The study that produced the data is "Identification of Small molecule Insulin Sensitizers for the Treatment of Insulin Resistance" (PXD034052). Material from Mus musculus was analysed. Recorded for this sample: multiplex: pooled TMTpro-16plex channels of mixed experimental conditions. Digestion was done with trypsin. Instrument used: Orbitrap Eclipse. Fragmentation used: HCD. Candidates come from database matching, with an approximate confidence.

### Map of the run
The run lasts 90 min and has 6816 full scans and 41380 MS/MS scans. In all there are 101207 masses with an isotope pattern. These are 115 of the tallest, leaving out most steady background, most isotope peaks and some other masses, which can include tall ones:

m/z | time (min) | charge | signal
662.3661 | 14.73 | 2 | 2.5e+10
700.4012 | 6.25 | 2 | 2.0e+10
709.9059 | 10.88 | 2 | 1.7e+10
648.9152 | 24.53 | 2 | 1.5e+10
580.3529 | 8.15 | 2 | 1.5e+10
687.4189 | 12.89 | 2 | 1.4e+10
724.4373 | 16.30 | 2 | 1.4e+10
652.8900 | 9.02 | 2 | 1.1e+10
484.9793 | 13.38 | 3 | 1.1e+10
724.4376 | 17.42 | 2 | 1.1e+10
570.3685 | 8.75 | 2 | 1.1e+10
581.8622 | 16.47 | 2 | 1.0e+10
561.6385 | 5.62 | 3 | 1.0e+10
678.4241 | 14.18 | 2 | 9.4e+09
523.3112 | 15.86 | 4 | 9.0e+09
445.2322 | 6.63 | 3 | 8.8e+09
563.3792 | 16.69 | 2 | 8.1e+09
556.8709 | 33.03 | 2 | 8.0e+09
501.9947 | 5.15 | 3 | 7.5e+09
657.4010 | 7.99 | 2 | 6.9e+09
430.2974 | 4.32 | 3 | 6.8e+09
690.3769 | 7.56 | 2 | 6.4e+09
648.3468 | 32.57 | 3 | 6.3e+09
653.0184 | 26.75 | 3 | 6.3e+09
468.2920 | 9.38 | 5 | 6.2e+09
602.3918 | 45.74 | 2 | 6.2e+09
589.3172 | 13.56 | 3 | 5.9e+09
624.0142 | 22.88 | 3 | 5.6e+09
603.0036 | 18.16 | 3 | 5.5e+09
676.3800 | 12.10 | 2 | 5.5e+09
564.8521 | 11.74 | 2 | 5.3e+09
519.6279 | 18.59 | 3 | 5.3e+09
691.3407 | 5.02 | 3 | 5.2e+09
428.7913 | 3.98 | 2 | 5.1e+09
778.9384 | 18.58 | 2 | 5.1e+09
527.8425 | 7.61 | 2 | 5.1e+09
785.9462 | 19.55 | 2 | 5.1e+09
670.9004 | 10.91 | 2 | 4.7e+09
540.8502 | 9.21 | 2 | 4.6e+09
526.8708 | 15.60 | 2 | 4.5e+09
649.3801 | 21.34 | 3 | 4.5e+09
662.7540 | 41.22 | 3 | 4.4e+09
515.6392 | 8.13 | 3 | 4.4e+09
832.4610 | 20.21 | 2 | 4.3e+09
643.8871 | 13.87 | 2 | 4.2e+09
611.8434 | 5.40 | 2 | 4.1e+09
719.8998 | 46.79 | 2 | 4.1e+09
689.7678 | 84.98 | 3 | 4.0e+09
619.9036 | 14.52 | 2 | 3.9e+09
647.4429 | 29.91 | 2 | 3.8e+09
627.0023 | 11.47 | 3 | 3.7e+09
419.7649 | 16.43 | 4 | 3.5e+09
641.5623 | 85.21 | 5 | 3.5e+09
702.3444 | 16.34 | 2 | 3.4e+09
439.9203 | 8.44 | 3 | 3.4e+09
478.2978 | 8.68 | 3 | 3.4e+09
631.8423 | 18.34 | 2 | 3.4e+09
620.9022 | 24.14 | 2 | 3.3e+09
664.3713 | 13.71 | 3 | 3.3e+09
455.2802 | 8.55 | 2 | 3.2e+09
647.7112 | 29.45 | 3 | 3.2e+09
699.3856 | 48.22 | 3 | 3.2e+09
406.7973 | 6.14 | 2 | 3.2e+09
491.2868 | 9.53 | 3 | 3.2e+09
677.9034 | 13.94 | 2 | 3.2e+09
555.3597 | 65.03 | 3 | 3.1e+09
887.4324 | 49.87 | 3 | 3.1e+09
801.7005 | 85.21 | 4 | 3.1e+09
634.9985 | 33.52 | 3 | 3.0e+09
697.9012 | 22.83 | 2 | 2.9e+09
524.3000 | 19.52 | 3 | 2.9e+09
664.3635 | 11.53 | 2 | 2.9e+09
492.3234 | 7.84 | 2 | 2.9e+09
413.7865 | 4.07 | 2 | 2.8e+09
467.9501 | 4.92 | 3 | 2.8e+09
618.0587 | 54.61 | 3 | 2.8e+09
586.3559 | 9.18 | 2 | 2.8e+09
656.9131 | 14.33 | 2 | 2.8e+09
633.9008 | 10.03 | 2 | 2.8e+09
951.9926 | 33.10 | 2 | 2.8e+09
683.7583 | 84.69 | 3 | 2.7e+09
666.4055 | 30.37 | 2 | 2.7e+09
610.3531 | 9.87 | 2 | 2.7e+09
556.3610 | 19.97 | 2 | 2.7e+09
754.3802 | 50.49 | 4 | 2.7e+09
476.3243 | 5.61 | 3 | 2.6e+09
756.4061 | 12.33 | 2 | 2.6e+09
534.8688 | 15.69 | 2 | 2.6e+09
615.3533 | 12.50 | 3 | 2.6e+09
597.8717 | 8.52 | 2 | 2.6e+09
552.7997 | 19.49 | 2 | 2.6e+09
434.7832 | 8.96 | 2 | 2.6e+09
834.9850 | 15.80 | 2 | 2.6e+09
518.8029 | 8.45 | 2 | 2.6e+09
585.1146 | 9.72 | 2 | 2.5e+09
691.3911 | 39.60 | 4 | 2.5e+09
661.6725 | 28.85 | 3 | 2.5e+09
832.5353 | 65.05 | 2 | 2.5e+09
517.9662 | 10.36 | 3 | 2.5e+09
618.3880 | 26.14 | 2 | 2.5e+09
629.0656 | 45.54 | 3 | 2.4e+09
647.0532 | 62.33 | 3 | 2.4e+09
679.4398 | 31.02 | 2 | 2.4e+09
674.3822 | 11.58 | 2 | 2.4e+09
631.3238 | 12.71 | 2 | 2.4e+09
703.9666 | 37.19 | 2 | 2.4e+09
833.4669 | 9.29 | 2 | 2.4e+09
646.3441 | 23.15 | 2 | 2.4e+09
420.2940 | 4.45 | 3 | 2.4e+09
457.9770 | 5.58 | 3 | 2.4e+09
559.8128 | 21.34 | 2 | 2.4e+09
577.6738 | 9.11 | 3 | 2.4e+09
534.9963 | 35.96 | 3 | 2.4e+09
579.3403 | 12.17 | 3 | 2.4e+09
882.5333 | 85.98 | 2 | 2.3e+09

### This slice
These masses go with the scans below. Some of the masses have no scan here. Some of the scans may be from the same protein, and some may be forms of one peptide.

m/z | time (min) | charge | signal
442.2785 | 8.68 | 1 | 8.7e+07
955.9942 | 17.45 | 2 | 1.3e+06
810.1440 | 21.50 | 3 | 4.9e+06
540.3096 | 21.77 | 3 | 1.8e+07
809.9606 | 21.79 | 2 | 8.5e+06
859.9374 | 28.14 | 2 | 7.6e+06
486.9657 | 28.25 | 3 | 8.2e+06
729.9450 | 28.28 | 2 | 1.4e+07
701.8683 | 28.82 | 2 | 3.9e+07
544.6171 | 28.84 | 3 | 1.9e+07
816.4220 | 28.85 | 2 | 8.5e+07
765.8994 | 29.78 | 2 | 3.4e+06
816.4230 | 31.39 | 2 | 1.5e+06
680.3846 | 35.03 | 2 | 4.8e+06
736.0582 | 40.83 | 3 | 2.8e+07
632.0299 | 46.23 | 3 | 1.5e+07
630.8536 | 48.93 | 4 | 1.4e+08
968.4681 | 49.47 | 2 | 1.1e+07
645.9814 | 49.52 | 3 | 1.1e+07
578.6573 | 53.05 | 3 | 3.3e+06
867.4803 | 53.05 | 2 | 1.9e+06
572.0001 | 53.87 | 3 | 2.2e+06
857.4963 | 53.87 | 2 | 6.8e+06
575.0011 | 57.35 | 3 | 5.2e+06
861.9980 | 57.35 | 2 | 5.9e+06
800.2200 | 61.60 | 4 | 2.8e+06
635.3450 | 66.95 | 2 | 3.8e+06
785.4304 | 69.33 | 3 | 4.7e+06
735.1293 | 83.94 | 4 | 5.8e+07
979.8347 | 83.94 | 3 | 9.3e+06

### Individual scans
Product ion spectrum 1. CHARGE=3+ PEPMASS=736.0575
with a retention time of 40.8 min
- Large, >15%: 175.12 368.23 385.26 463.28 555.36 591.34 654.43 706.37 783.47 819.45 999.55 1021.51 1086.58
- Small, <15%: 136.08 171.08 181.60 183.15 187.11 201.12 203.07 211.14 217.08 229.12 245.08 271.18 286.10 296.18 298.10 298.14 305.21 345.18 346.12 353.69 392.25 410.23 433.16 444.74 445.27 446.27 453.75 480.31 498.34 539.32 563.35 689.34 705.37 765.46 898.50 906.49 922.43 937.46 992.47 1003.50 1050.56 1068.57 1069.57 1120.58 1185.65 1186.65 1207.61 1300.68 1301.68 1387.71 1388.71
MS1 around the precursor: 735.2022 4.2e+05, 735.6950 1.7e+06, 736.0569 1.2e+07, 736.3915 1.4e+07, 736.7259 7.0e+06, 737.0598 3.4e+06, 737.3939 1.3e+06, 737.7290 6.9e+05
Peaks accounted for:
- 175.12: y1
- 385.26: y3
- 498.34: y4
- 555.36: y5
- 654.43: y6
- 783.47: y7
- 898.50: y8
- 999.55: y9
- 1086.58: y10
- 1185.65: y11
- 1300.68: y12
- 1387.71: y13
- 392.25: b1
- 463.28: b2
- 591.34: b3
- 706.37: b4
- 819.45: b5
- 906.49: b6
- 1021.51: b7
- 1120.58: b8
- 1207.61: b9
- 271.18: y2-NH3
- 368.23: y3-NH3
- 765.46: y7-H2O
- 1068.57: y10-H2O
- 445.27: b2-H2O
- 689.34: b4-NH3
- 1003.50: b7-H2O
- 563.35: a3
- 183.15: internal IP-CO
- 187.11: internal VS
- 201.12: internal LS
- 203.07: internal SD
- 211.14: internal IP
- 217.08: internal TD
- 229.12: internal DL
- 245.08: internal DE
- 346.12: internal TDE
- 433.16: internal STDE
- 305.21: whole tag
- 1069.57: y10-H2O isotope
- 1186.65: y11 isotope
- 1301.68: y12 isotope
- 1388.71: y13 isotope
Best hit: [TMTpro]-SAQDLSDVSTDEVGIPLR, probability 99%
Source protein: Sorbin and SH3 domain-containing protein 1 (Sorbs1, Q62417)

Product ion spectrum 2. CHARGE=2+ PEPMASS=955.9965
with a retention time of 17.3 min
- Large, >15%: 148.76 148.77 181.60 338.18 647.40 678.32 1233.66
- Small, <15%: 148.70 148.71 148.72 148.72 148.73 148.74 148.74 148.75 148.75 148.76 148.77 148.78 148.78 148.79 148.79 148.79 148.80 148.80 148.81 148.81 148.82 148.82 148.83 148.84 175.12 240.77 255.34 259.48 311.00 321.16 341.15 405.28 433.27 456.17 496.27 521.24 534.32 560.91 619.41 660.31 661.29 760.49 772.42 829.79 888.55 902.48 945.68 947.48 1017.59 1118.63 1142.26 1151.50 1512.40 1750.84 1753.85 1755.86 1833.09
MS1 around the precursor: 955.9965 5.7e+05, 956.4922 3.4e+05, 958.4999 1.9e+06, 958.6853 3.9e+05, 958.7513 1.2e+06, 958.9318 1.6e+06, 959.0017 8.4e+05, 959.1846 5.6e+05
Peaks accounted for:
- 175.12: y1
- 338.18: y2
- 678.32: y6
- 1151.50: y10
- 433.27: b1
- 534.32: b2
- 647.40: b3
- 760.49: b4
- 888.55: b5
- 1017.59: b6
- 1118.63: b7
- 1233.66: b8
- 321.16: y2-NH3
- 660.31: y6-H2O
- 661.29: y6-NH3
- 405.28: a1
- 619.41: a3
- 947.48: precursor-NH3++
- 341.15: internal DPGA
Best hit: [TMTpro]-QTLIQETDPGADYR, probability 99%
Source protein: Golgi apparatus protein 1 (Glg1, Q61543)

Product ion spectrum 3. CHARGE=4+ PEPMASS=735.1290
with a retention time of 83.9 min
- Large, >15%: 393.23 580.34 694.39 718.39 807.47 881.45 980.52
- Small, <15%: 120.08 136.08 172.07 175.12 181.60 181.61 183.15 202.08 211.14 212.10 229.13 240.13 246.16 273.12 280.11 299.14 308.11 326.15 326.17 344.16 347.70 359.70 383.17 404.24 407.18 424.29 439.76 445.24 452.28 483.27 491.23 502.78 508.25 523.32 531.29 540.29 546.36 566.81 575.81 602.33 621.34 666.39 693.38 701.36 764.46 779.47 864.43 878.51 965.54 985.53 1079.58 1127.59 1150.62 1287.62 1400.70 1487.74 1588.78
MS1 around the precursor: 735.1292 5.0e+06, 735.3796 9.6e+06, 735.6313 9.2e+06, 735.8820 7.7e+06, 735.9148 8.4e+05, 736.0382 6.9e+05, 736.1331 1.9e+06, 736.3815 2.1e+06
Peaks accounted for:
- 175.12: y1
- 246.16: y2
- 393.23: y3
- 508.25: y4
- 621.34: y5
- 718.39: y6
- 359.70: y6++
- 881.45: y7
- 980.52: y8
- 1127.59: y9
- 1287.62: y10
- 1400.70: y11
- 1487.74: y12
- 1588.78: y13
- 452.28: b1
- 523.32: b2
- 580.34: b3
- 694.39: b4
- 807.47: b5
- 878.51: b6
- 965.54: b7
- 1079.58: b9
- 1150.62: b10
- 229.13: y2-NH3
- 491.23: y4-NH3
- 701.36: y6-NH3
- 864.43: y7-NH3
- 424.29: a1
- 666.39: a4
- 779.47: a5
- 172.07: internal GN
- 183.15: internal PL-CO
- 202.08: internal SGG
- 211.14: internal PL
- 273.12: internal ASGG
- 280.11: internal C[Carbamidomethyl]F-CO
- 308.11: internal C[Carbamidomethyl]F
- 326.17: internal PLD
- 407.18: internal C[Carbamidomethyl]FV
- 120.08: immonium F
- 136.08: immonium Y
Best hit: [TMTpro]-FAGNLASGGAAGATSLC[Carbamidomethyl]FVYPLDFAR, probability 99%
Source protein: ADP/ATP translocase 2 (Slc25a5, P51881) (or a close relative)

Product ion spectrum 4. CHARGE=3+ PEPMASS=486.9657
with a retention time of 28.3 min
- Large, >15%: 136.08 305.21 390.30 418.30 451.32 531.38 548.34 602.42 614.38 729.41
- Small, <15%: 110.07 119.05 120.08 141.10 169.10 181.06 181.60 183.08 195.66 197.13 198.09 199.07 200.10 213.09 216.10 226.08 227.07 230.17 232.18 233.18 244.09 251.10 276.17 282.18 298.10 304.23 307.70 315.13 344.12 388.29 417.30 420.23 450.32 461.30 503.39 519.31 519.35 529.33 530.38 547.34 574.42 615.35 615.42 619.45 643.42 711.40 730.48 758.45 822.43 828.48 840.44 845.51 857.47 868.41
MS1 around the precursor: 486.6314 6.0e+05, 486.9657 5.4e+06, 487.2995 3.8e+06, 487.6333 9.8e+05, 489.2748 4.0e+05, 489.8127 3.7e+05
Peaks accounted for:
- 451.32: y1
- 614.38: y2
- 307.70: y2++
- 729.41: y3
- 857.47: y4
- 418.30: b1
- 531.38: b2
- 602.42: b3
- 730.48: b4
- 845.51: b5
- 711.40: y3-H2O
- 840.44: y4-NH3
- 420.23: y4-H2O++
- 828.48: b5-NH3
- 390.30: a1
- 503.39: a2
- 574.42: a3
- 200.10: internal AQ
- 216.10: internal QD-CO
- 244.09: internal QD
- 315.13: internal AQD
- 136.08: immonium Y
- 305.21: whole tag
Best hit: [TMTpro]-LIAQDYK[TMTpro], probability 98%
Source protein: Golgi apparatus protein 1 (Glg1, Q61543) (or a close relative)

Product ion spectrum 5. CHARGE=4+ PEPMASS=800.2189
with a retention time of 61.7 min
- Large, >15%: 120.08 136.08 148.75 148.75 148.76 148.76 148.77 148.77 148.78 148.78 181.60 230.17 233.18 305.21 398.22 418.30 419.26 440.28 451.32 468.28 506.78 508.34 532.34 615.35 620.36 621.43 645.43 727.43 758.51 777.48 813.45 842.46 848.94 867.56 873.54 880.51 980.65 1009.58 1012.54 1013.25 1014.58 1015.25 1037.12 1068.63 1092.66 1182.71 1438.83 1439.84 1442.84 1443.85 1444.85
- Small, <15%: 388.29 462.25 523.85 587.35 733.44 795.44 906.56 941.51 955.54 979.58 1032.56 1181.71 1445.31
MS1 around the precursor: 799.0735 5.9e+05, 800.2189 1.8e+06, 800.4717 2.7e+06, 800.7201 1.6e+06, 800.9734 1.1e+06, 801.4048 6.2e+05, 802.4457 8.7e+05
Peaks accounted for:
- 451.32: y1
- 523.85: y3++
- 906.56: y7++
- 1037.12: y9++
- 468.28: b1
- 615.35: b2
- 813.45: b4
- 941.51: b5
- 1012.54: b6
- 795.44: b4-H2O
- 440.28: a1
- 587.35: a2
- 120.08: immonium F
- 136.08: immonium Y
- 305.21: whole tag
Best hit: [TMTpro]-YFPTQALNFAFK[TMTpro]DK[TMTpro]YK[TMTpro], probability 99%
Source protein: ADP/ATP translocase 2 (Slc25a5, P51881) (or a close relative)

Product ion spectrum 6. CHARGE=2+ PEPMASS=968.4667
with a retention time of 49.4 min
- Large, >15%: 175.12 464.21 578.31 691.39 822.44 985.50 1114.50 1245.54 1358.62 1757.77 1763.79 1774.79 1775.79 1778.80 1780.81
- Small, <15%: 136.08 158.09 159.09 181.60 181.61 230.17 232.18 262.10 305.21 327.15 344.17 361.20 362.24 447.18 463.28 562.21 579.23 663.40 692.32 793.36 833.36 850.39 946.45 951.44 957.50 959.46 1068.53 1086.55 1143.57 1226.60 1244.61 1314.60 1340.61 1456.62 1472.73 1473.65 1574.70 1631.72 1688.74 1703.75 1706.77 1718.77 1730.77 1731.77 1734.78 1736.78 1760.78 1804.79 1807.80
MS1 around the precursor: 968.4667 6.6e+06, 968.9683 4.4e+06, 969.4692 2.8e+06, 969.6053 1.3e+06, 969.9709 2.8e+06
Peaks accounted for:
- 175.12: y1
- 361.20: y2
- 464.21: y3
- 579.23: y4
- 692.32: y5
- 793.36: y6
- 850.39: y7
- 951.44: y8
- 1114.50: y9
- 1245.54: y10
- 1358.62: y11
- 1473.65: y12
- 1574.70: y13
- 362.24: b1
- 463.28: b2
- 578.31: b3
- 691.39: b4
- 822.44: b5
- 985.50: b6
- 1086.55: b7
- 1143.57: b8
- 1244.61: b9
- 1472.73: b11
- 158.09: y1-NH3
- 344.17: y2-NH3
- 447.18: y3-NH3
- 562.21: y4-NH3
- 833.36: y7-NH3
- 1340.61: y11-H2O
- 1456.62: y12-NH3
- 1068.53: b7-H2O
- 1226.60: b9-H2O
- 663.40: a4
- 957.50: a6
- 959.46: precursor-H2O++
- 136.08: immonium Y
- 159.09: immonium W
- 305.21: whole tag
Best hit: [TMTpro]-GTDIMYTGTLDCWR, probability 99%
Source protein: ADP/ATP translocase 2 (Slc25a5, P51881)

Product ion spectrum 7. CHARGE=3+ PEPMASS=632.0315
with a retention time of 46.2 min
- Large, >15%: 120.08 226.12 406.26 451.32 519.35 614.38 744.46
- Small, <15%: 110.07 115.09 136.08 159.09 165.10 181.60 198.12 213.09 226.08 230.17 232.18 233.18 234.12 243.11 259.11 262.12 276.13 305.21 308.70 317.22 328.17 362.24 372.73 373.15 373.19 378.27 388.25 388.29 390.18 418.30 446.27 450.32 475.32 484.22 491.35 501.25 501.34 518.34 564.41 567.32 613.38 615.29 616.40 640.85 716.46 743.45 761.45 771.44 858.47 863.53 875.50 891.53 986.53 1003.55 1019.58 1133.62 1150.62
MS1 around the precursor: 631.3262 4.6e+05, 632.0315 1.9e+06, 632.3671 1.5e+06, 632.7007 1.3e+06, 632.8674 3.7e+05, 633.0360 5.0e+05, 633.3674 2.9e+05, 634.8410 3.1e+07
Peaks accounted for:
- 451.32: y1
- 614.38: y2
- 761.45: y3
- 875.50: y4
- 1003.55: y5
- 1150.62: y6
- 406.26: b1
- 519.35: b2
- 616.40: b3
- 744.46: b4
- 891.53: b5
- 1019.58: b6
- 1133.62: b7
- 858.47: y4-NH3
- 986.53: y5-NH3
- 501.34: b2-H2O
- 378.27: a1
- 491.35: a2
- 716.46: a4
- 863.53: a5
- 198.12: internal PQ-CO
- 226.12: internal PQ
- 234.12: internal NF-CO
- 243.11: internal QN
- 262.12: internal NF
- 276.13: internal QF
- 373.19: internal PQF
- 390.18: internal FQN
- 501.25: internal PQFQ
- 615.29: internal PQFQN
- 120.08: immonium F
- 136.08: immonium Y
- 305.21: whole tag
Best hit: [TMTpro]-TIPQFQNFYK[TMTpro], probability 99%
Source protein: COMM domain-containing protein 6 (Commd6, Q3V4B5)

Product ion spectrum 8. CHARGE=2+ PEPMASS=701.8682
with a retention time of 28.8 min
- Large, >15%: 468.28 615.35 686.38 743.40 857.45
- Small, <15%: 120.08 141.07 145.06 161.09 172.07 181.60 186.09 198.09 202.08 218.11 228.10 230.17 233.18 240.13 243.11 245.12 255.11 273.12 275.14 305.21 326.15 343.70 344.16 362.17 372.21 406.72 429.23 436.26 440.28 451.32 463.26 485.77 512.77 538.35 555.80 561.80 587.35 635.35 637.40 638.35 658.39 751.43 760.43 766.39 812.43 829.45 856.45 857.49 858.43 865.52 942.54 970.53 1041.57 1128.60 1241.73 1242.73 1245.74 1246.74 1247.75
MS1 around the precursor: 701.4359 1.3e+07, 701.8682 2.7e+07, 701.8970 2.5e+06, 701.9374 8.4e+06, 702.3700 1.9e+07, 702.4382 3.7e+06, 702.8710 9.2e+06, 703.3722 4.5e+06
Peaks accounted for:
- 161.09: y2
- 218.11: y3
- 275.14: y4
- 362.17: y5
- 468.28: b1
- 615.35: b2
- 686.38: b3
- 743.40: b4
- 857.45: b5
- 970.53: b6
- 1041.57: b7
- 1128.60: b8
- 344.16: y5-H2O
- 440.28: a1
- 587.35: a2
- 658.39: a3
- 829.45: a5
- 942.54: a6
- 145.06: internal SG
- 172.07: internal GN
- 186.09: internal GGA
- 202.08: internal SGG
- 243.11: internal AGN
- 273.12: internal ASGG
- 120.08: immonium F
- 305.21: whole tag
Best hit: [TMTpro]-YFAGNLASGGAA, probability 99%
Source protein: ADP/ATP translocase 2 (Slc25a5, P51881) (or a close relative)

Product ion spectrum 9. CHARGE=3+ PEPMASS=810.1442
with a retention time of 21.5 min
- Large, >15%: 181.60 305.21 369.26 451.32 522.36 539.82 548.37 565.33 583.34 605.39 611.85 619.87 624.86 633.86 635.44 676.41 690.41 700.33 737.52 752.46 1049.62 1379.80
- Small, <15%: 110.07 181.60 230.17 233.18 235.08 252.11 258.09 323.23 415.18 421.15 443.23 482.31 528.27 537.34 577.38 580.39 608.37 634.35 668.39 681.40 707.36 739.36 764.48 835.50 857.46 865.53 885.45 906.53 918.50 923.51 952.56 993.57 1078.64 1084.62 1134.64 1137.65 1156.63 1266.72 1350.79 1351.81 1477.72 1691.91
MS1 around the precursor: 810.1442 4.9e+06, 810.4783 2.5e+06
Peaks accounted for:
- 451.32: y1
- 522.36: y2
- 635.44: y3
- 764.48: y4
- 865.53: y5
- 952.56: y6
- 1049.62: y7
- 1350.79: y10
- 1691.91: y13
- 737.52: b1
- 369.26: b1++
- 482.31: b3++
- 1078.64: b4
- 539.82: b4++
- 583.34: b5++
- 1266.72: b6
- 633.86: b6++
- 1379.80: b7
- 690.41: b7++
- 624.86: b6-H2O++
- 681.40: b7-H2O++
- 1351.81: a7
- 415.18: internal PSTE
- 528.27: internal PSTEL
- 305.21: whole tag
Best hit: [TMTpro]-K[TMTpro]PEDSTIPSTELAK[TMTpro], probability 99%
Source protein: 26S proteasome non-ATPase regulatory subunit 8 (Psmd8, Q9CX56)

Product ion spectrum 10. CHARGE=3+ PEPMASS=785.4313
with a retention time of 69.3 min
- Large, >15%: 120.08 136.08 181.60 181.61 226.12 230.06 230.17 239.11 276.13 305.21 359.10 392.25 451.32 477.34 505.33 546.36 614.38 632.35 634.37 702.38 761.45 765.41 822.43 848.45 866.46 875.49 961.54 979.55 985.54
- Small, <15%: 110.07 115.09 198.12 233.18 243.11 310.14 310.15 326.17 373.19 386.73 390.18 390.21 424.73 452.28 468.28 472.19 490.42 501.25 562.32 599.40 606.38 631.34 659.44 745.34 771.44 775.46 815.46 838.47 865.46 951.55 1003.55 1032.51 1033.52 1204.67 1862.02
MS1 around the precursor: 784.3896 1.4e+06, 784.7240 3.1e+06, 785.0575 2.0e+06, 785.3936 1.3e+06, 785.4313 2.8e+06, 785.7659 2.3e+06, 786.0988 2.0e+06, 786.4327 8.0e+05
Compared with scan 7, this peptide measures about 460.20 Da heavier. Shared peaks include that scan's y1, y2, y3, y4 and y5. Moved by the same mass: scan 7's b1 to 866.46 (b5 here), b2 to 979.55 (b6 here), b4 to 1204.67 (b8 here).
Peaks accounted for:
- 451.32: y1
- 614.38: y2
- 761.45: y3
- 875.49: y4
- 1003.55: y5
- 392.25: b1
- 505.33: b2
- 634.37: b3
- 765.41: b4
- 866.46: b5
- 979.55: b6
- 1204.67: b8
- 848.45: b5-H2O
- 961.54: b6-H2O
- 477.34: a2
- 606.38: a3
- 838.47: a5
- 951.55: a6
- 198.12: internal PQ-CO
- 226.12: internal PQ
- 243.11: internal QN
- 276.13: internal QF
- 373.19: internal PQF
- 390.18: internal FQN
- 501.25: internal PQFQ
- 120.08: immonium F
- 136.08: immonium Y
- 305.21: whole tag
Best hit: [TMTpro]-SIEMTIPQFQNFYK[TMTpro], probability 99%
Source protein: COMM domain-containing protein 6 (Commd6, Q3V4B5)

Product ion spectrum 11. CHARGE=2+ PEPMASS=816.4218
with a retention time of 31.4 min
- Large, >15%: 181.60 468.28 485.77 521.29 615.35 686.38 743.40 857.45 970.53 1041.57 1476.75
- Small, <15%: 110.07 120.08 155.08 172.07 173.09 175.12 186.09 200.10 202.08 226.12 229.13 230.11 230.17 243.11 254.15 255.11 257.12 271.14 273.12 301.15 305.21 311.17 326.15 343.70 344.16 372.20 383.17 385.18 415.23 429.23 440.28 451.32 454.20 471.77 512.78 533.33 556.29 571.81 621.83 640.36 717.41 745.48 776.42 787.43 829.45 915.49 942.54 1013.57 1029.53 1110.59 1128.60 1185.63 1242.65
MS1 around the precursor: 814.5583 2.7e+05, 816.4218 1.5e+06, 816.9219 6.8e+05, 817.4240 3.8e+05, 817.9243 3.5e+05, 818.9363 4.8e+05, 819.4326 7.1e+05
Compared with scan 8, the neutral mass is about 229.11 Da heavier. The peaks in common include that scan's b1, b2, b3, b4, b5, b6, b7 and b8.
Peaks accounted for:
- 468.28: b1
- 615.35: b2
- 686.38: b3
- 743.40: b4
- 857.45: b5
- 970.53: b6
- 1041.57: b7
- 1128.60: b8
- 1185.63: b9
- 1242.65: b10
- 173.09: y2-H2O
- 230.11: y3-H2O
- 301.15: y4-H2O
- 1110.59: b8-H2O
- 440.28: a1
- 829.45: a5
- 942.54: a6
- 1013.57: a7
- 172.07: internal GN
- 186.09: internal GGA
- 200.10: internal GAA
- 202.08: internal SGG
- 243.11: internal AGN
- 257.12: internal GGAA
- 271.14: internal AAGA
- 273.12: internal ASGG
- 120.08: immonium F
- 305.21: whole tag
Best hit: [TMTpro]-YFAGNLASGGAAGAT, probability 99%
Source protein: ADP/ATP translocase 2 (Slc25a5, P51881) (or a close relative)

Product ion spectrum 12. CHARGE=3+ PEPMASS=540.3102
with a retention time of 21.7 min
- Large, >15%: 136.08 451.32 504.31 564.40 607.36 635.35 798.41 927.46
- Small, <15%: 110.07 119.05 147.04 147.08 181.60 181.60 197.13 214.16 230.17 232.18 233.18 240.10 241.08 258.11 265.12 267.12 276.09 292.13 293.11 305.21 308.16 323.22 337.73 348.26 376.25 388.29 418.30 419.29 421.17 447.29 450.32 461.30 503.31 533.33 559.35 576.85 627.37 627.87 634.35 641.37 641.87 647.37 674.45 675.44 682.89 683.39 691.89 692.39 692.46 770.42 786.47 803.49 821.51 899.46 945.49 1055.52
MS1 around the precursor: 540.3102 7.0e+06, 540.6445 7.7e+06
Peaks accounted for:
- 451.32: y1
- 564.40: y2
- 692.46: y3
- 821.51: y4
- 376.25: b1
- 447.29: b2
- 504.31: b3
- 635.35: b4
- 798.41: b5
- 927.46: b6
- 1055.52: b7
- 674.45: y3-H2O
- 675.44: y3-NH3
- 803.49: y4-H2O
- 348.26: a1
- 419.29: a2
- 607.36: a4
- 770.42: a5
- 899.46: a6
- 240.10: internal EQ-H2O
- 258.11: internal EQ
- 265.12: internal YE-CO
- 293.11: internal YE
- 421.17: internal YEQ
- 136.08: immonium Y
- 305.21: whole tag
Best hit: [TMTpro]-AAGMYEQLK[TMTpro], probability 99%
Source protein: 26S proteasome non-ATPase regulatory subunit 8 (Psmd8, Q9CX56)

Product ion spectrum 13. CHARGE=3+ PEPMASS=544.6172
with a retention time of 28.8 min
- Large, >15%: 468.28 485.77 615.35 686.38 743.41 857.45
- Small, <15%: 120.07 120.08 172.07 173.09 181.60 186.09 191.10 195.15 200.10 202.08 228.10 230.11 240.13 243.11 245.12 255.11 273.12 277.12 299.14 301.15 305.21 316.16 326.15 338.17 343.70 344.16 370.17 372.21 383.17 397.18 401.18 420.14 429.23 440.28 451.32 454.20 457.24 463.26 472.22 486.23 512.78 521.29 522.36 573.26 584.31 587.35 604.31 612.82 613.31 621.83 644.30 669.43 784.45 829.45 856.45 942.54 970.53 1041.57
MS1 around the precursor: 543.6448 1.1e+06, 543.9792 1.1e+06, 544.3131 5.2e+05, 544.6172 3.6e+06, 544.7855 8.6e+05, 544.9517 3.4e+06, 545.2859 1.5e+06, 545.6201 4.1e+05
The same neutral mass as scan 11, in a different charge state, but 3 min earlier. Shared peaks include scan 11's b1, b2, b3, b4, b5, b6 and b7.
Peaks accounted for:
- 120.07: y1
- 191.10: y2
- 468.28: b1
- 615.35: b2
- 686.38: b3
- 743.41: b4
- 857.45: b5
- 970.53: b6
- 1041.57: b7
- 173.09: y2-H2O
- 230.11: y3-H2O
- 301.15: y4-H2O
- 486.23: y7-H2O
- 573.26: y8-H2O
- 644.30: y9-H2O
- 440.28: a1
- 587.35: a2
- 829.45: a5
- 942.54: a6
- 172.07: internal GN
- 186.09: internal GGA
- 200.10: internal GAA
- 202.08: internal SGG
- 243.11: internal AGN
- 273.12: internal ASGG
- 120.08: immonium F
- 305.21: whole tag
Best hit: [TMTpro]-YFAGNLASGGAAGAT, probability 99%
Source protein: ADP/ATP translocase 2 (Slc25a5, P51881) (or a close relative)

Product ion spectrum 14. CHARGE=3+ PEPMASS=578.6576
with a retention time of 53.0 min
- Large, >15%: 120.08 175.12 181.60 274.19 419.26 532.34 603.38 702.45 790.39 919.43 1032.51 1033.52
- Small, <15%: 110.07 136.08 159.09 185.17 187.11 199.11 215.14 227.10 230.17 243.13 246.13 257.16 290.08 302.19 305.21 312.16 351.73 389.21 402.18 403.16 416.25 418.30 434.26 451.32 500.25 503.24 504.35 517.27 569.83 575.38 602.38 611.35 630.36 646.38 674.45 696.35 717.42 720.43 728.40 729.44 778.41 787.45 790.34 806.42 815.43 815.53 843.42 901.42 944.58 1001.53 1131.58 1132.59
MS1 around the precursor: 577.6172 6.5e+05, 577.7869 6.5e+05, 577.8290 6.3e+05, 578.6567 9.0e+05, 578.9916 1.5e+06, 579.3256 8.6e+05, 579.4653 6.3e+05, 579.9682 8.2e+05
Peaks accounted for:
- 175.12: y1
- 274.19: y2
- 389.21: y3
- 517.27: y4
- 630.36: y5
- 790.39: y6
- 919.43: y7
- 1032.51: y8
- 1131.58: y9
- 419.26: b1
- 532.34: b2
- 603.38: b3
- 702.45: b4
- 815.53: b5
- 944.58: b6
- 257.16: y2-NH3
- 500.25: y4-NH3
- 901.42: y7-H2O
- 504.35: a2
- 575.38: a3
- 674.45: a4
- 215.14: internal LE-CO
- 243.13: internal LE
- 290.08: internal EC[Carbamidomethyl]
- 402.18: internal C[Carbamidomethyl]LQ
- 403.16: internal LEC[Carbamidomethyl]
- 305.21: whole tag
- 1033.52: y8 isotope
Best hit: [TMTpro]-NLAVLEC[Carbamidomethyl]LQDVR, probability 99%
Source protein: Golgi apparatus protein 1 (Glg1, Q61543)

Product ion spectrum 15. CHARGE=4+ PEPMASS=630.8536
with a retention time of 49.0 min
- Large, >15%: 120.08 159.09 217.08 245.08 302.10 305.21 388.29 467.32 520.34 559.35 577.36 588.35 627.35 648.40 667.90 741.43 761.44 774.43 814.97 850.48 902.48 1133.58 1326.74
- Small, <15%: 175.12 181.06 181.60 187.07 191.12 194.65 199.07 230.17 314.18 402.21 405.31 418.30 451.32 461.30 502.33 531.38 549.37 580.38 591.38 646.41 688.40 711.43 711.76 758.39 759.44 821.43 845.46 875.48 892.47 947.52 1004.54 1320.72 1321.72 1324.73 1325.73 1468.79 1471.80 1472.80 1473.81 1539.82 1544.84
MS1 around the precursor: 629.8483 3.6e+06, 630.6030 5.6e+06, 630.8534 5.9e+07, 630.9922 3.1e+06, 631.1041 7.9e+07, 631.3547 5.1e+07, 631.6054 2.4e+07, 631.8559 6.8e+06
Peaks accounted for:
- 175.12: y1
- 588.35: y5
- 774.43: y6
- 845.46: y7
- 902.48: y8
- 667.90: y9++
- 741.43: y10++
- 814.97: y11++
- 850.48: y12++
- 711.43: y13+++
- 759.44: y15+++
- 245.08: b2
- 302.10: b3
- 821.43: b5
- 892.47: b6
- 402.21: b5-H2O++
- 217.08: a2
- 187.07: internal EG
- 502.33: internal SK[TMTpro]-H2O
- 520.34: internal SK[TMTpro]
- 559.35: internal GSK[TMTpro]-H2O
- 577.36: internal GSK[TMTpro]
- 580.38: internal FK[TMTpro]
- 591.38: internal SK[TMTpro]A
- 648.40: internal GSK[TMTpro]A
- 120.08: immonium F
- 159.09: immonium W
- 305.21: whole tag
- 711.76: y13+++ isotope
Best hit: DEGSK[TMTpro]AFFK[TMTpro]GAWSNVLR, probability 99%
Source protein: ADP/ATP translocase 2 (Slc25a5, P51881)

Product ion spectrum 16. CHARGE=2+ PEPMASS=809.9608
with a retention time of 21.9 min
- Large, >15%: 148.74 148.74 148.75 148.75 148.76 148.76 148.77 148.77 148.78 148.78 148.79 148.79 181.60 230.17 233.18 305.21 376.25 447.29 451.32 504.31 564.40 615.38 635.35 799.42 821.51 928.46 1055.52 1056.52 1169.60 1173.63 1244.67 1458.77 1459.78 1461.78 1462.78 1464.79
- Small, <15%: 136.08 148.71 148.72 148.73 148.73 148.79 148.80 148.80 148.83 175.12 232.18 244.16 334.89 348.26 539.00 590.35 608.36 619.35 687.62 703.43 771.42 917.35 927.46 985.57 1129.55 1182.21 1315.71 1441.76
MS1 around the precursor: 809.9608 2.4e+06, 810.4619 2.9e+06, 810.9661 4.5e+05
The same neutral mass as scan 12, in a different charge state and at about the same time. Shared peaks include scan 12's b2, b3, b4, b6, b7, y1, y2 and y4.
Peaks accounted for:
- 451.32: y1
- 564.40: y2
- 821.51: y4
- 376.25: b1
- 447.29: b2
- 504.31: b3
- 635.35: b4
- 927.46: b6
- 1055.52: b7
- 348.26: a1
- 136.08: immonium Y
- 305.21: whole tag
Best hit: [TMTpro]-AAGMYEQLK[TMTpro], probability 99%
Source protein: 26S proteasome non-ATPase regulatory subunit 8 (Psmd8, Q9CX56)

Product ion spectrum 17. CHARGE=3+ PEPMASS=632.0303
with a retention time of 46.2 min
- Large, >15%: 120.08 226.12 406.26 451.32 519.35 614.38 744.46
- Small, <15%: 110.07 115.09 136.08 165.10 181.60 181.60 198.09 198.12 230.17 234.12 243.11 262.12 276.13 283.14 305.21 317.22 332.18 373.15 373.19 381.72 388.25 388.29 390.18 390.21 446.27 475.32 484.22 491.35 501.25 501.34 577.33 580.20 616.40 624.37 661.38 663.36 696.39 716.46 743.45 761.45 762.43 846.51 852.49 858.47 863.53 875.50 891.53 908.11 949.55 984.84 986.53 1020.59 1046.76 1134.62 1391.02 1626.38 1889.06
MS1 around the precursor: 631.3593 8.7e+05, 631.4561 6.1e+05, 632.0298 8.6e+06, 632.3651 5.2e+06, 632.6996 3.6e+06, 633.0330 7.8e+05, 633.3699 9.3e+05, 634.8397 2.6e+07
Same precursor as scan 7 and at about the same time. The peaks in common include scan 7's b2, b3, b4, b5, y1, y2, y3 and y4.
Peaks accounted for:
- 451.32: y1
- 614.38: y2
- 761.45: y3
- 875.50: y4
- 406.26: b1
- 519.35: b2
- 616.40: b3
- 744.46: b4
- 891.53: b5
- 858.47: y4-NH3
- 986.53: y5-NH3
- 501.34: b2-H2O
- 491.35: a2
- 716.46: a4
- 863.53: a5
- 198.12: internal PQ-CO
- 226.12: internal PQ
- 234.12: internal NF-CO
- 243.11: internal QN
- 262.12: internal NF
- 276.13: internal QF
- 373.19: internal PQF
- 390.18: internal FQN
- 501.25: internal PQFQ
- 120.08: immonium F
- 136.08: immonium Y
- 305.21: whole tag
Best hit: [TMTpro]-TIPQFQNFYK[TMTpro], probability 99%
Source protein: COMM domain-containing protein 6 (Commd6, Q3V4B5)

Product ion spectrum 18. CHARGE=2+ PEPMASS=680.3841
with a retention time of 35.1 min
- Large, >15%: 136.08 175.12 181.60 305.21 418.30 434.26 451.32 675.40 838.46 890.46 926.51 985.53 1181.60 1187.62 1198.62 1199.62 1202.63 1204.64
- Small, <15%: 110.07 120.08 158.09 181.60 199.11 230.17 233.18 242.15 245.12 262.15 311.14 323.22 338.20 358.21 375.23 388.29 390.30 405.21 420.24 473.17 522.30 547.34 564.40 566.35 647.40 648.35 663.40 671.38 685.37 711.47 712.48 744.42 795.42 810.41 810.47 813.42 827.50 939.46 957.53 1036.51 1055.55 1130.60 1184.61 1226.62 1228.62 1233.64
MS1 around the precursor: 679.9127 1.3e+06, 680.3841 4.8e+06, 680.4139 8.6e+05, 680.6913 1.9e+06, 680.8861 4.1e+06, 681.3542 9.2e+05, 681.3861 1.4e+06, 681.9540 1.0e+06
Peaks accounted for:
- 175.12: y1
- 262.15: y2
- 375.23: y3
- 522.30: y4
- 685.37: y5
- 813.42: y6
- 926.51: y7
- 434.26: b1
- 547.34: b2
- 675.40: b3
- 838.46: b4
- 985.53: b5
- 158.09: y1-NH3
- 245.12: y2-NH3
- 358.21: y3-NH3
- 795.42: y6-H2O
- 647.40: a3
- 810.47: a4
- 957.53: a5
- 671.38: precursor-H2O++
- 405.21: internal LQY
- 120.08: immonium F
- 136.08: immonium Y
- 305.21: whole tag
Best hit: [TMTpro]-ELQYFISR, probability 99%
Source protein: Golgi apparatus protein 1 (Glg1, Q61543)

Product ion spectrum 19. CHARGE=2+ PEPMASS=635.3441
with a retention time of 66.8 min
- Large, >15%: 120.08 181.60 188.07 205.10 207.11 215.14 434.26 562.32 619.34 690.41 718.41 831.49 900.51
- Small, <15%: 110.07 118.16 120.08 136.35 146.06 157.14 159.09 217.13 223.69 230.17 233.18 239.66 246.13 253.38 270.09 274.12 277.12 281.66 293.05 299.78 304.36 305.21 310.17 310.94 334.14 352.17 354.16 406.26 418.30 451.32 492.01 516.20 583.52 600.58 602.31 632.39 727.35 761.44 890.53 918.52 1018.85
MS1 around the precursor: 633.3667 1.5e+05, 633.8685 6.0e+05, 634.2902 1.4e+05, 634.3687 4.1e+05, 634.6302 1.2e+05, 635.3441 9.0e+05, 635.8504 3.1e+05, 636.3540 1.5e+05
Peaks accounted for:
- 205.10: y1
- 352.17: y2
- 434.26: b1
- 562.32: b2
- 619.34: b3
- 718.41: b4
- 831.49: b5
- 918.52: b6
- 602.31: b3-NH3
- 900.51: b6-H2O
- 406.26: a1
- 690.41: a4
- 890.53: a6
- 120.08: immonium F
- 159.09: immonium W
- 305.21: whole tag
Best hit: [TMTpro]-EQGVLSFW, probability 99%
Source protein: ADP/ATP translocase 2 (Slc25a5, P51881)

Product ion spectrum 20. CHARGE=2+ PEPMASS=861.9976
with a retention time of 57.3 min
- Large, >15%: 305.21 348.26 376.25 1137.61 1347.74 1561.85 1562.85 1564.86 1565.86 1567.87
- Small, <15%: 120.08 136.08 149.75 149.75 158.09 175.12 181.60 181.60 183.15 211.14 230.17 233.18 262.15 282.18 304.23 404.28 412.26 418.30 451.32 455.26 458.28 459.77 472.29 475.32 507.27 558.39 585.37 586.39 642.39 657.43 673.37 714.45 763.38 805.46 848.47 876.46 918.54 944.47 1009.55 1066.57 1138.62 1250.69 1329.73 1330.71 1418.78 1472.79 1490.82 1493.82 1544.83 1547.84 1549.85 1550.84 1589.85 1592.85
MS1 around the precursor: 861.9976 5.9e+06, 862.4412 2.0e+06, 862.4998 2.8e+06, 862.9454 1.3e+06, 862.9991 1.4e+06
Peaks accounted for:
- 175.12: y1
- 262.15: y2
- 472.29: y4
- 585.37: y5
- 642.39: y6
- 805.46: y7
- 1009.55: y9
- 1066.57: y10
- 1137.61: y11
- 1250.69: y12
- 1347.74: y13
- 376.25: b1
- 586.39: b3
- 657.43: b4
- 714.45: b5
- 918.54: b7
- 1138.62: b9
- 158.09: y1-NH3
- 455.26: y4-NH3
- 1329.73: y13-H2O
- 1330.71: y13-NH3
- 348.26: a1
- 558.39: a3
- 183.15: internal PL-CO
- 211.14: internal PL
- 282.18: internal PLA
- 120.08: immonium F
- 136.08: immonium Y
- 305.21: whole tag
Best hit: [TMTpro]-APLAGFGYGLPISR, probability 99%
Source protein: [Pyruvate dehydrogenase (acetyl-transferring)] kinase isozyme 3, mitochondrial (Pdk3, Q922H2) (or a close relative)

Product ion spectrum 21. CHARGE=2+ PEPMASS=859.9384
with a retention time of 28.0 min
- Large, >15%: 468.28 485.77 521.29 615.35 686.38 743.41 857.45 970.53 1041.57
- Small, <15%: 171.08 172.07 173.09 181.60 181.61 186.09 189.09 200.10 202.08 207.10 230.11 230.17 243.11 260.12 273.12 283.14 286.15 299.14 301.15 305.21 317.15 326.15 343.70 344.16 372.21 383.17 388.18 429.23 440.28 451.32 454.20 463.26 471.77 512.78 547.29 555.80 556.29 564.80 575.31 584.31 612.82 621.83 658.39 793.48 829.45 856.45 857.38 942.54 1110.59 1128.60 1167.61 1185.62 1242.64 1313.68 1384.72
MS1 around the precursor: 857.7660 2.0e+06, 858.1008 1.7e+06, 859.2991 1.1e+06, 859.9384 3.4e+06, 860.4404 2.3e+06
Relative to scan 13, this peptide measures about 87.03 Da heavier. The peaks in common include that scan's b1, b2, b3, b4, b5, b6 and b7. Moved by the same mass: scan 13's y1 to 207.10 (y2 here).
Peaks accounted for:
- 207.10: y2
- 468.28: b1
- 615.35: b2
- 686.38: b3
- 743.41: b4
- 857.45: b5
- 970.53: b6
- 1041.57: b7
- 1128.60: b8
- 1185.62: b9
- 1242.64: b10
- 1313.68: b11
- 1384.72: b12
- 189.09: y2-H2O
- 260.12: y3-H2O
- 317.15: y4-H2O
- 388.18: y5-H2O
- 1110.59: b8-H2O
- 1167.61: b9-H2O
- 440.28: a1
- 658.39: a3
- 829.45: a5
- 942.54: a6
- 172.07: internal GN
- 173.09: internal AT
- 186.09: internal GGA
- 200.10: internal GAA
- 202.08: internal SGG
- 230.11: internal GAT
- 243.11: internal AGN
- 273.12: internal ASGG
- 301.15: internal AGAT
- 305.21: whole tag
Best hit: [TMTpro]-YFAGNLASGGAAGATS, probability 99%
Source protein: ADP/ATP translocase 2 (Slc25a5, P51881) (or a close relative)

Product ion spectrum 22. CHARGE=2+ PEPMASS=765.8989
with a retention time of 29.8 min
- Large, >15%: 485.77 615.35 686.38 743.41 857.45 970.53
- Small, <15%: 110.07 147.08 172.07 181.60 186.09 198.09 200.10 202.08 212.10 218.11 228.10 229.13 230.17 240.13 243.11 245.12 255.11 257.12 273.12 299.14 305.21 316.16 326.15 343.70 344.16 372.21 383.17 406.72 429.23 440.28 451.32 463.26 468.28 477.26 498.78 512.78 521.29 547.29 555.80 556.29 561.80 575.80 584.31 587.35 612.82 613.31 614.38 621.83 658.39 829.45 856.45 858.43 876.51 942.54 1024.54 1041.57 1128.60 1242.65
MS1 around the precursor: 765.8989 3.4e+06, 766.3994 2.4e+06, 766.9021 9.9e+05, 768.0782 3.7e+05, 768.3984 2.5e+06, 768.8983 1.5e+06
Against scan 11, this peptide measures about 101.05 Da lighter. Recurring here: scan 11's b2, b3, b4, b5, b6, b7, b8 and b10.
Peaks accounted for:
- 147.08: y2
- 218.11: y3
- 468.28: b1
- 615.35: b2
- 686.38: b3
- 743.41: b4
- 857.45: b5
- 970.53: b6
- 1041.57: b7
- 1128.60: b8
- 1242.65: b10
- 200.10: y3-H2O
- 1024.54: b7-NH3
- 440.28: a1
- 587.35: a2
- 658.39: a3
- 829.45: a5
- 942.54: a6
- 172.07: internal GN
- 186.09: internal GGA
- 202.08: internal SGG
- 243.11: internal AGN
- 257.12: internal GGAA
- 273.12: internal ASGG
- 305.21: whole tag
Best hit: [TMTpro]-YFAGNLASGGAAGA, probability 99%
Source protein: ADP/ATP translocase 2 (Slc25a5, P51881) (or a close relative)

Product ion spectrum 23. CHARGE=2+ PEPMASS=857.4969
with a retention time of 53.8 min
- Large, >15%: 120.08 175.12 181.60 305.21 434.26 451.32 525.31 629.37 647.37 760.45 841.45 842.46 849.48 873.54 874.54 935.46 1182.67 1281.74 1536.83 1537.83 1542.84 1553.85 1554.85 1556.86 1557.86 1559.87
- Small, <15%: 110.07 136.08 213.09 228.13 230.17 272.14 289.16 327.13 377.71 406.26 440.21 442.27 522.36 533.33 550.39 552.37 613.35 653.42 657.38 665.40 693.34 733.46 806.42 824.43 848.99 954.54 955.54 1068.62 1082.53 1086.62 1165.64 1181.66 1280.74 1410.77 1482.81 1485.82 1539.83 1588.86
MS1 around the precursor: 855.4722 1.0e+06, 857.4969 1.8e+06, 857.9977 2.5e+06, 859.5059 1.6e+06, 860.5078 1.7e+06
Peaks accounted for:
- 175.12: y1
- 289.16: y2
- 629.37: y5
- 841.45: y7
- 954.54: y8
- 1181.66: y10
- 1280.74: y11
- 434.26: b1
- 533.33: b2
- 647.37: b3
- 760.45: b4
- 873.54: b5
- 272.14: y2-NH3
- 824.43: y7-NH3
- 525.31: y9-H2O++
- 406.26: a1
- 327.13: internal PDN
- 440.21: internal LPDN
- 305.21: whole tag
- 842.46: y7 isotope
- 874.54: b5 isotope
- 955.54: y8 isotope
Best hit: [TMTpro]-EVNLLPDNLLNR, probability 99%
Source protein: [Pyruvate dehydrogenase (acetyl-transferring)] kinase isozyme 3, mitochondrial (Pdk3, Q922H2)

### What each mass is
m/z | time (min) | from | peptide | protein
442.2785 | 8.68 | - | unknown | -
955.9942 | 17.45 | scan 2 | [TMTpro]-QTLIQETDPGADYR | Glg1
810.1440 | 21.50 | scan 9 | [TMTpro]-K[TMTpro]PEDSTIPSTELAK[TMTpro] | Psmd8
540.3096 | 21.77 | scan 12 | [TMTpro]-AAGMYEQLK[TMTpro] | Psmd8
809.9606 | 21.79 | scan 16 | [TMTpro]-AAGMYEQLK[TMTpro] | Psmd8
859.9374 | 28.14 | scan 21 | [TMTpro]-YFAGNLASGGAAGATS | Slc25a5 (or a close relative)
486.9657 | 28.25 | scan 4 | [TMTpro]-LIAQDYK[TMTpro] | Glg1 (or a close relative)
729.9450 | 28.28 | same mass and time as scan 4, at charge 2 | [TMTpro]-LIAQDYK[TMTpro] | Glg1 (or a close relative)
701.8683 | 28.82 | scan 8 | [TMTpro]-YFAGNLASGGAA | Slc25a5 (or a close relative)
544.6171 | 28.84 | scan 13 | [TMTpro]-YFAGNLASGGAAGAT | Slc25a5 (or a close relative)
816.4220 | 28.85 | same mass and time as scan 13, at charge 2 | [TMTpro]-YFAGNLASGGAAGAT | Slc25a5 (or a close relative)
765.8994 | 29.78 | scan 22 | [TMTpro]-YFAGNLASGGAAGA | Slc25a5 (or a close relative)
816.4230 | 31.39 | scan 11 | [TMTpro]-YFAGNLASGGAAGAT | Slc25a5 (or a close relative)
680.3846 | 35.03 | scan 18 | [TMTpro]-ELQYFISR | Glg1
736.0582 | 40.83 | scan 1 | [TMTpro]-SAQDLSDVSTDEVGIPLR | Sorbs1
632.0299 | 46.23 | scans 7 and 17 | [TMTpro]-TIPQFQNFYK[TMTpro] | Commd6
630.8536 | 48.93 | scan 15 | DEGSK[TMTpro]AFFK[TMTpro]GAWSNVLR | Slc25a5
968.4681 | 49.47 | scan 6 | [TMTpro]-GTDIMYTGTLDCWR | Slc25a5
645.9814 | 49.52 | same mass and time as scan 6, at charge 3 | [TMTpro]-GTDIMYTGTLDCWR | Slc25a5
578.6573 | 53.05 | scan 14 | [TMTpro]-NLAVLEC[Carbamidomethyl]LQDVR | Glg1
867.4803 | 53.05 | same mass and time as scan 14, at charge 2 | [TMTpro]-NLAVLEC[Carbamidomethyl]LQDVR | Glg1
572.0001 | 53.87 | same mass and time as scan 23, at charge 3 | [TMTpro]-EVNLLPDNLLNR | Pdk3
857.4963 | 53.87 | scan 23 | [TMTpro]-EVNLLPDNLLNR | Pdk3
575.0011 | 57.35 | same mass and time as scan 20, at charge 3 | [TMTpro]-APLAGFGYGLPISR | Pdk3 (or a close relative)
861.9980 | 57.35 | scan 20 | [TMTpro]-APLAGFGYGLPISR | Pdk3 (or a close relative)
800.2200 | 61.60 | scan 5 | [TMTpro]-YFPTQALNFAFK[TMTpro]DK[TMTpro]YK[TMTpro] | Slc25a5 (or a close relative)
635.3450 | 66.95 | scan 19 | [TMTpro]-EQGVLSFW | Slc25a5
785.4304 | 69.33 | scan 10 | [TMTpro]-SIEMTIPQFQNFYK[TMTpro] | Commd6
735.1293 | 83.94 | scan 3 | [TMTpro]-FAGNLASGGAAGATSLC[Carbamidomethyl]FVYPLDFAR | Slc25a5 (or a close relative)
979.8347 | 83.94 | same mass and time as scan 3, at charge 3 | [TMTpro]-FAGNLASGGAAGATSLC[Carbamidomethyl]FVYPLDFAR | Slc25a5 (or a close relative)

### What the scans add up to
- Scans 2, 4, 14 and 18: 4 peptides of Golgi apparatus protein 1 (Glg1, Q61543). These scans cover residues 130-141, 357-363, 481-494 and 544-551 of its 1175 residues. 1 of the peptides could also come from a close relative.
- Scans 3, 5, 6, 8, 11, 13, 15, 19, 21 and 22: 9 peptides of ADP/ATP translocase 2 (Slc25a5, P51881). These scans cover residues 64-71, 81-96, 112-138, 246-259 and 264-280 of its 298 residues. 6 of the peptides could also come from a close relative.
- Scans 7, 10 and 17: 2 peptides of COMM domain-containing protein 6 (Commd6, Q3V4B5). These scans cover residues 62-75 of its 87 residues.
- Scans 9, 12 and 16: 2 peptides of 26S proteasome non-ATPase regulatory subunit 8 (Psmd8, Q9CX56). These scans cover residues 94-102 and 327-340 of its 353 residues.
- Scans 20 and 23: 2 peptides of [Pyruvate dehydrogenase (acetyl-transferring)] kinase isozyme 3, mitochondrial (Pdk3, Q922H2). These scans cover residues 63-74 and 319-332 of its 415 residues. 1 of the peptides could also come from a close relative.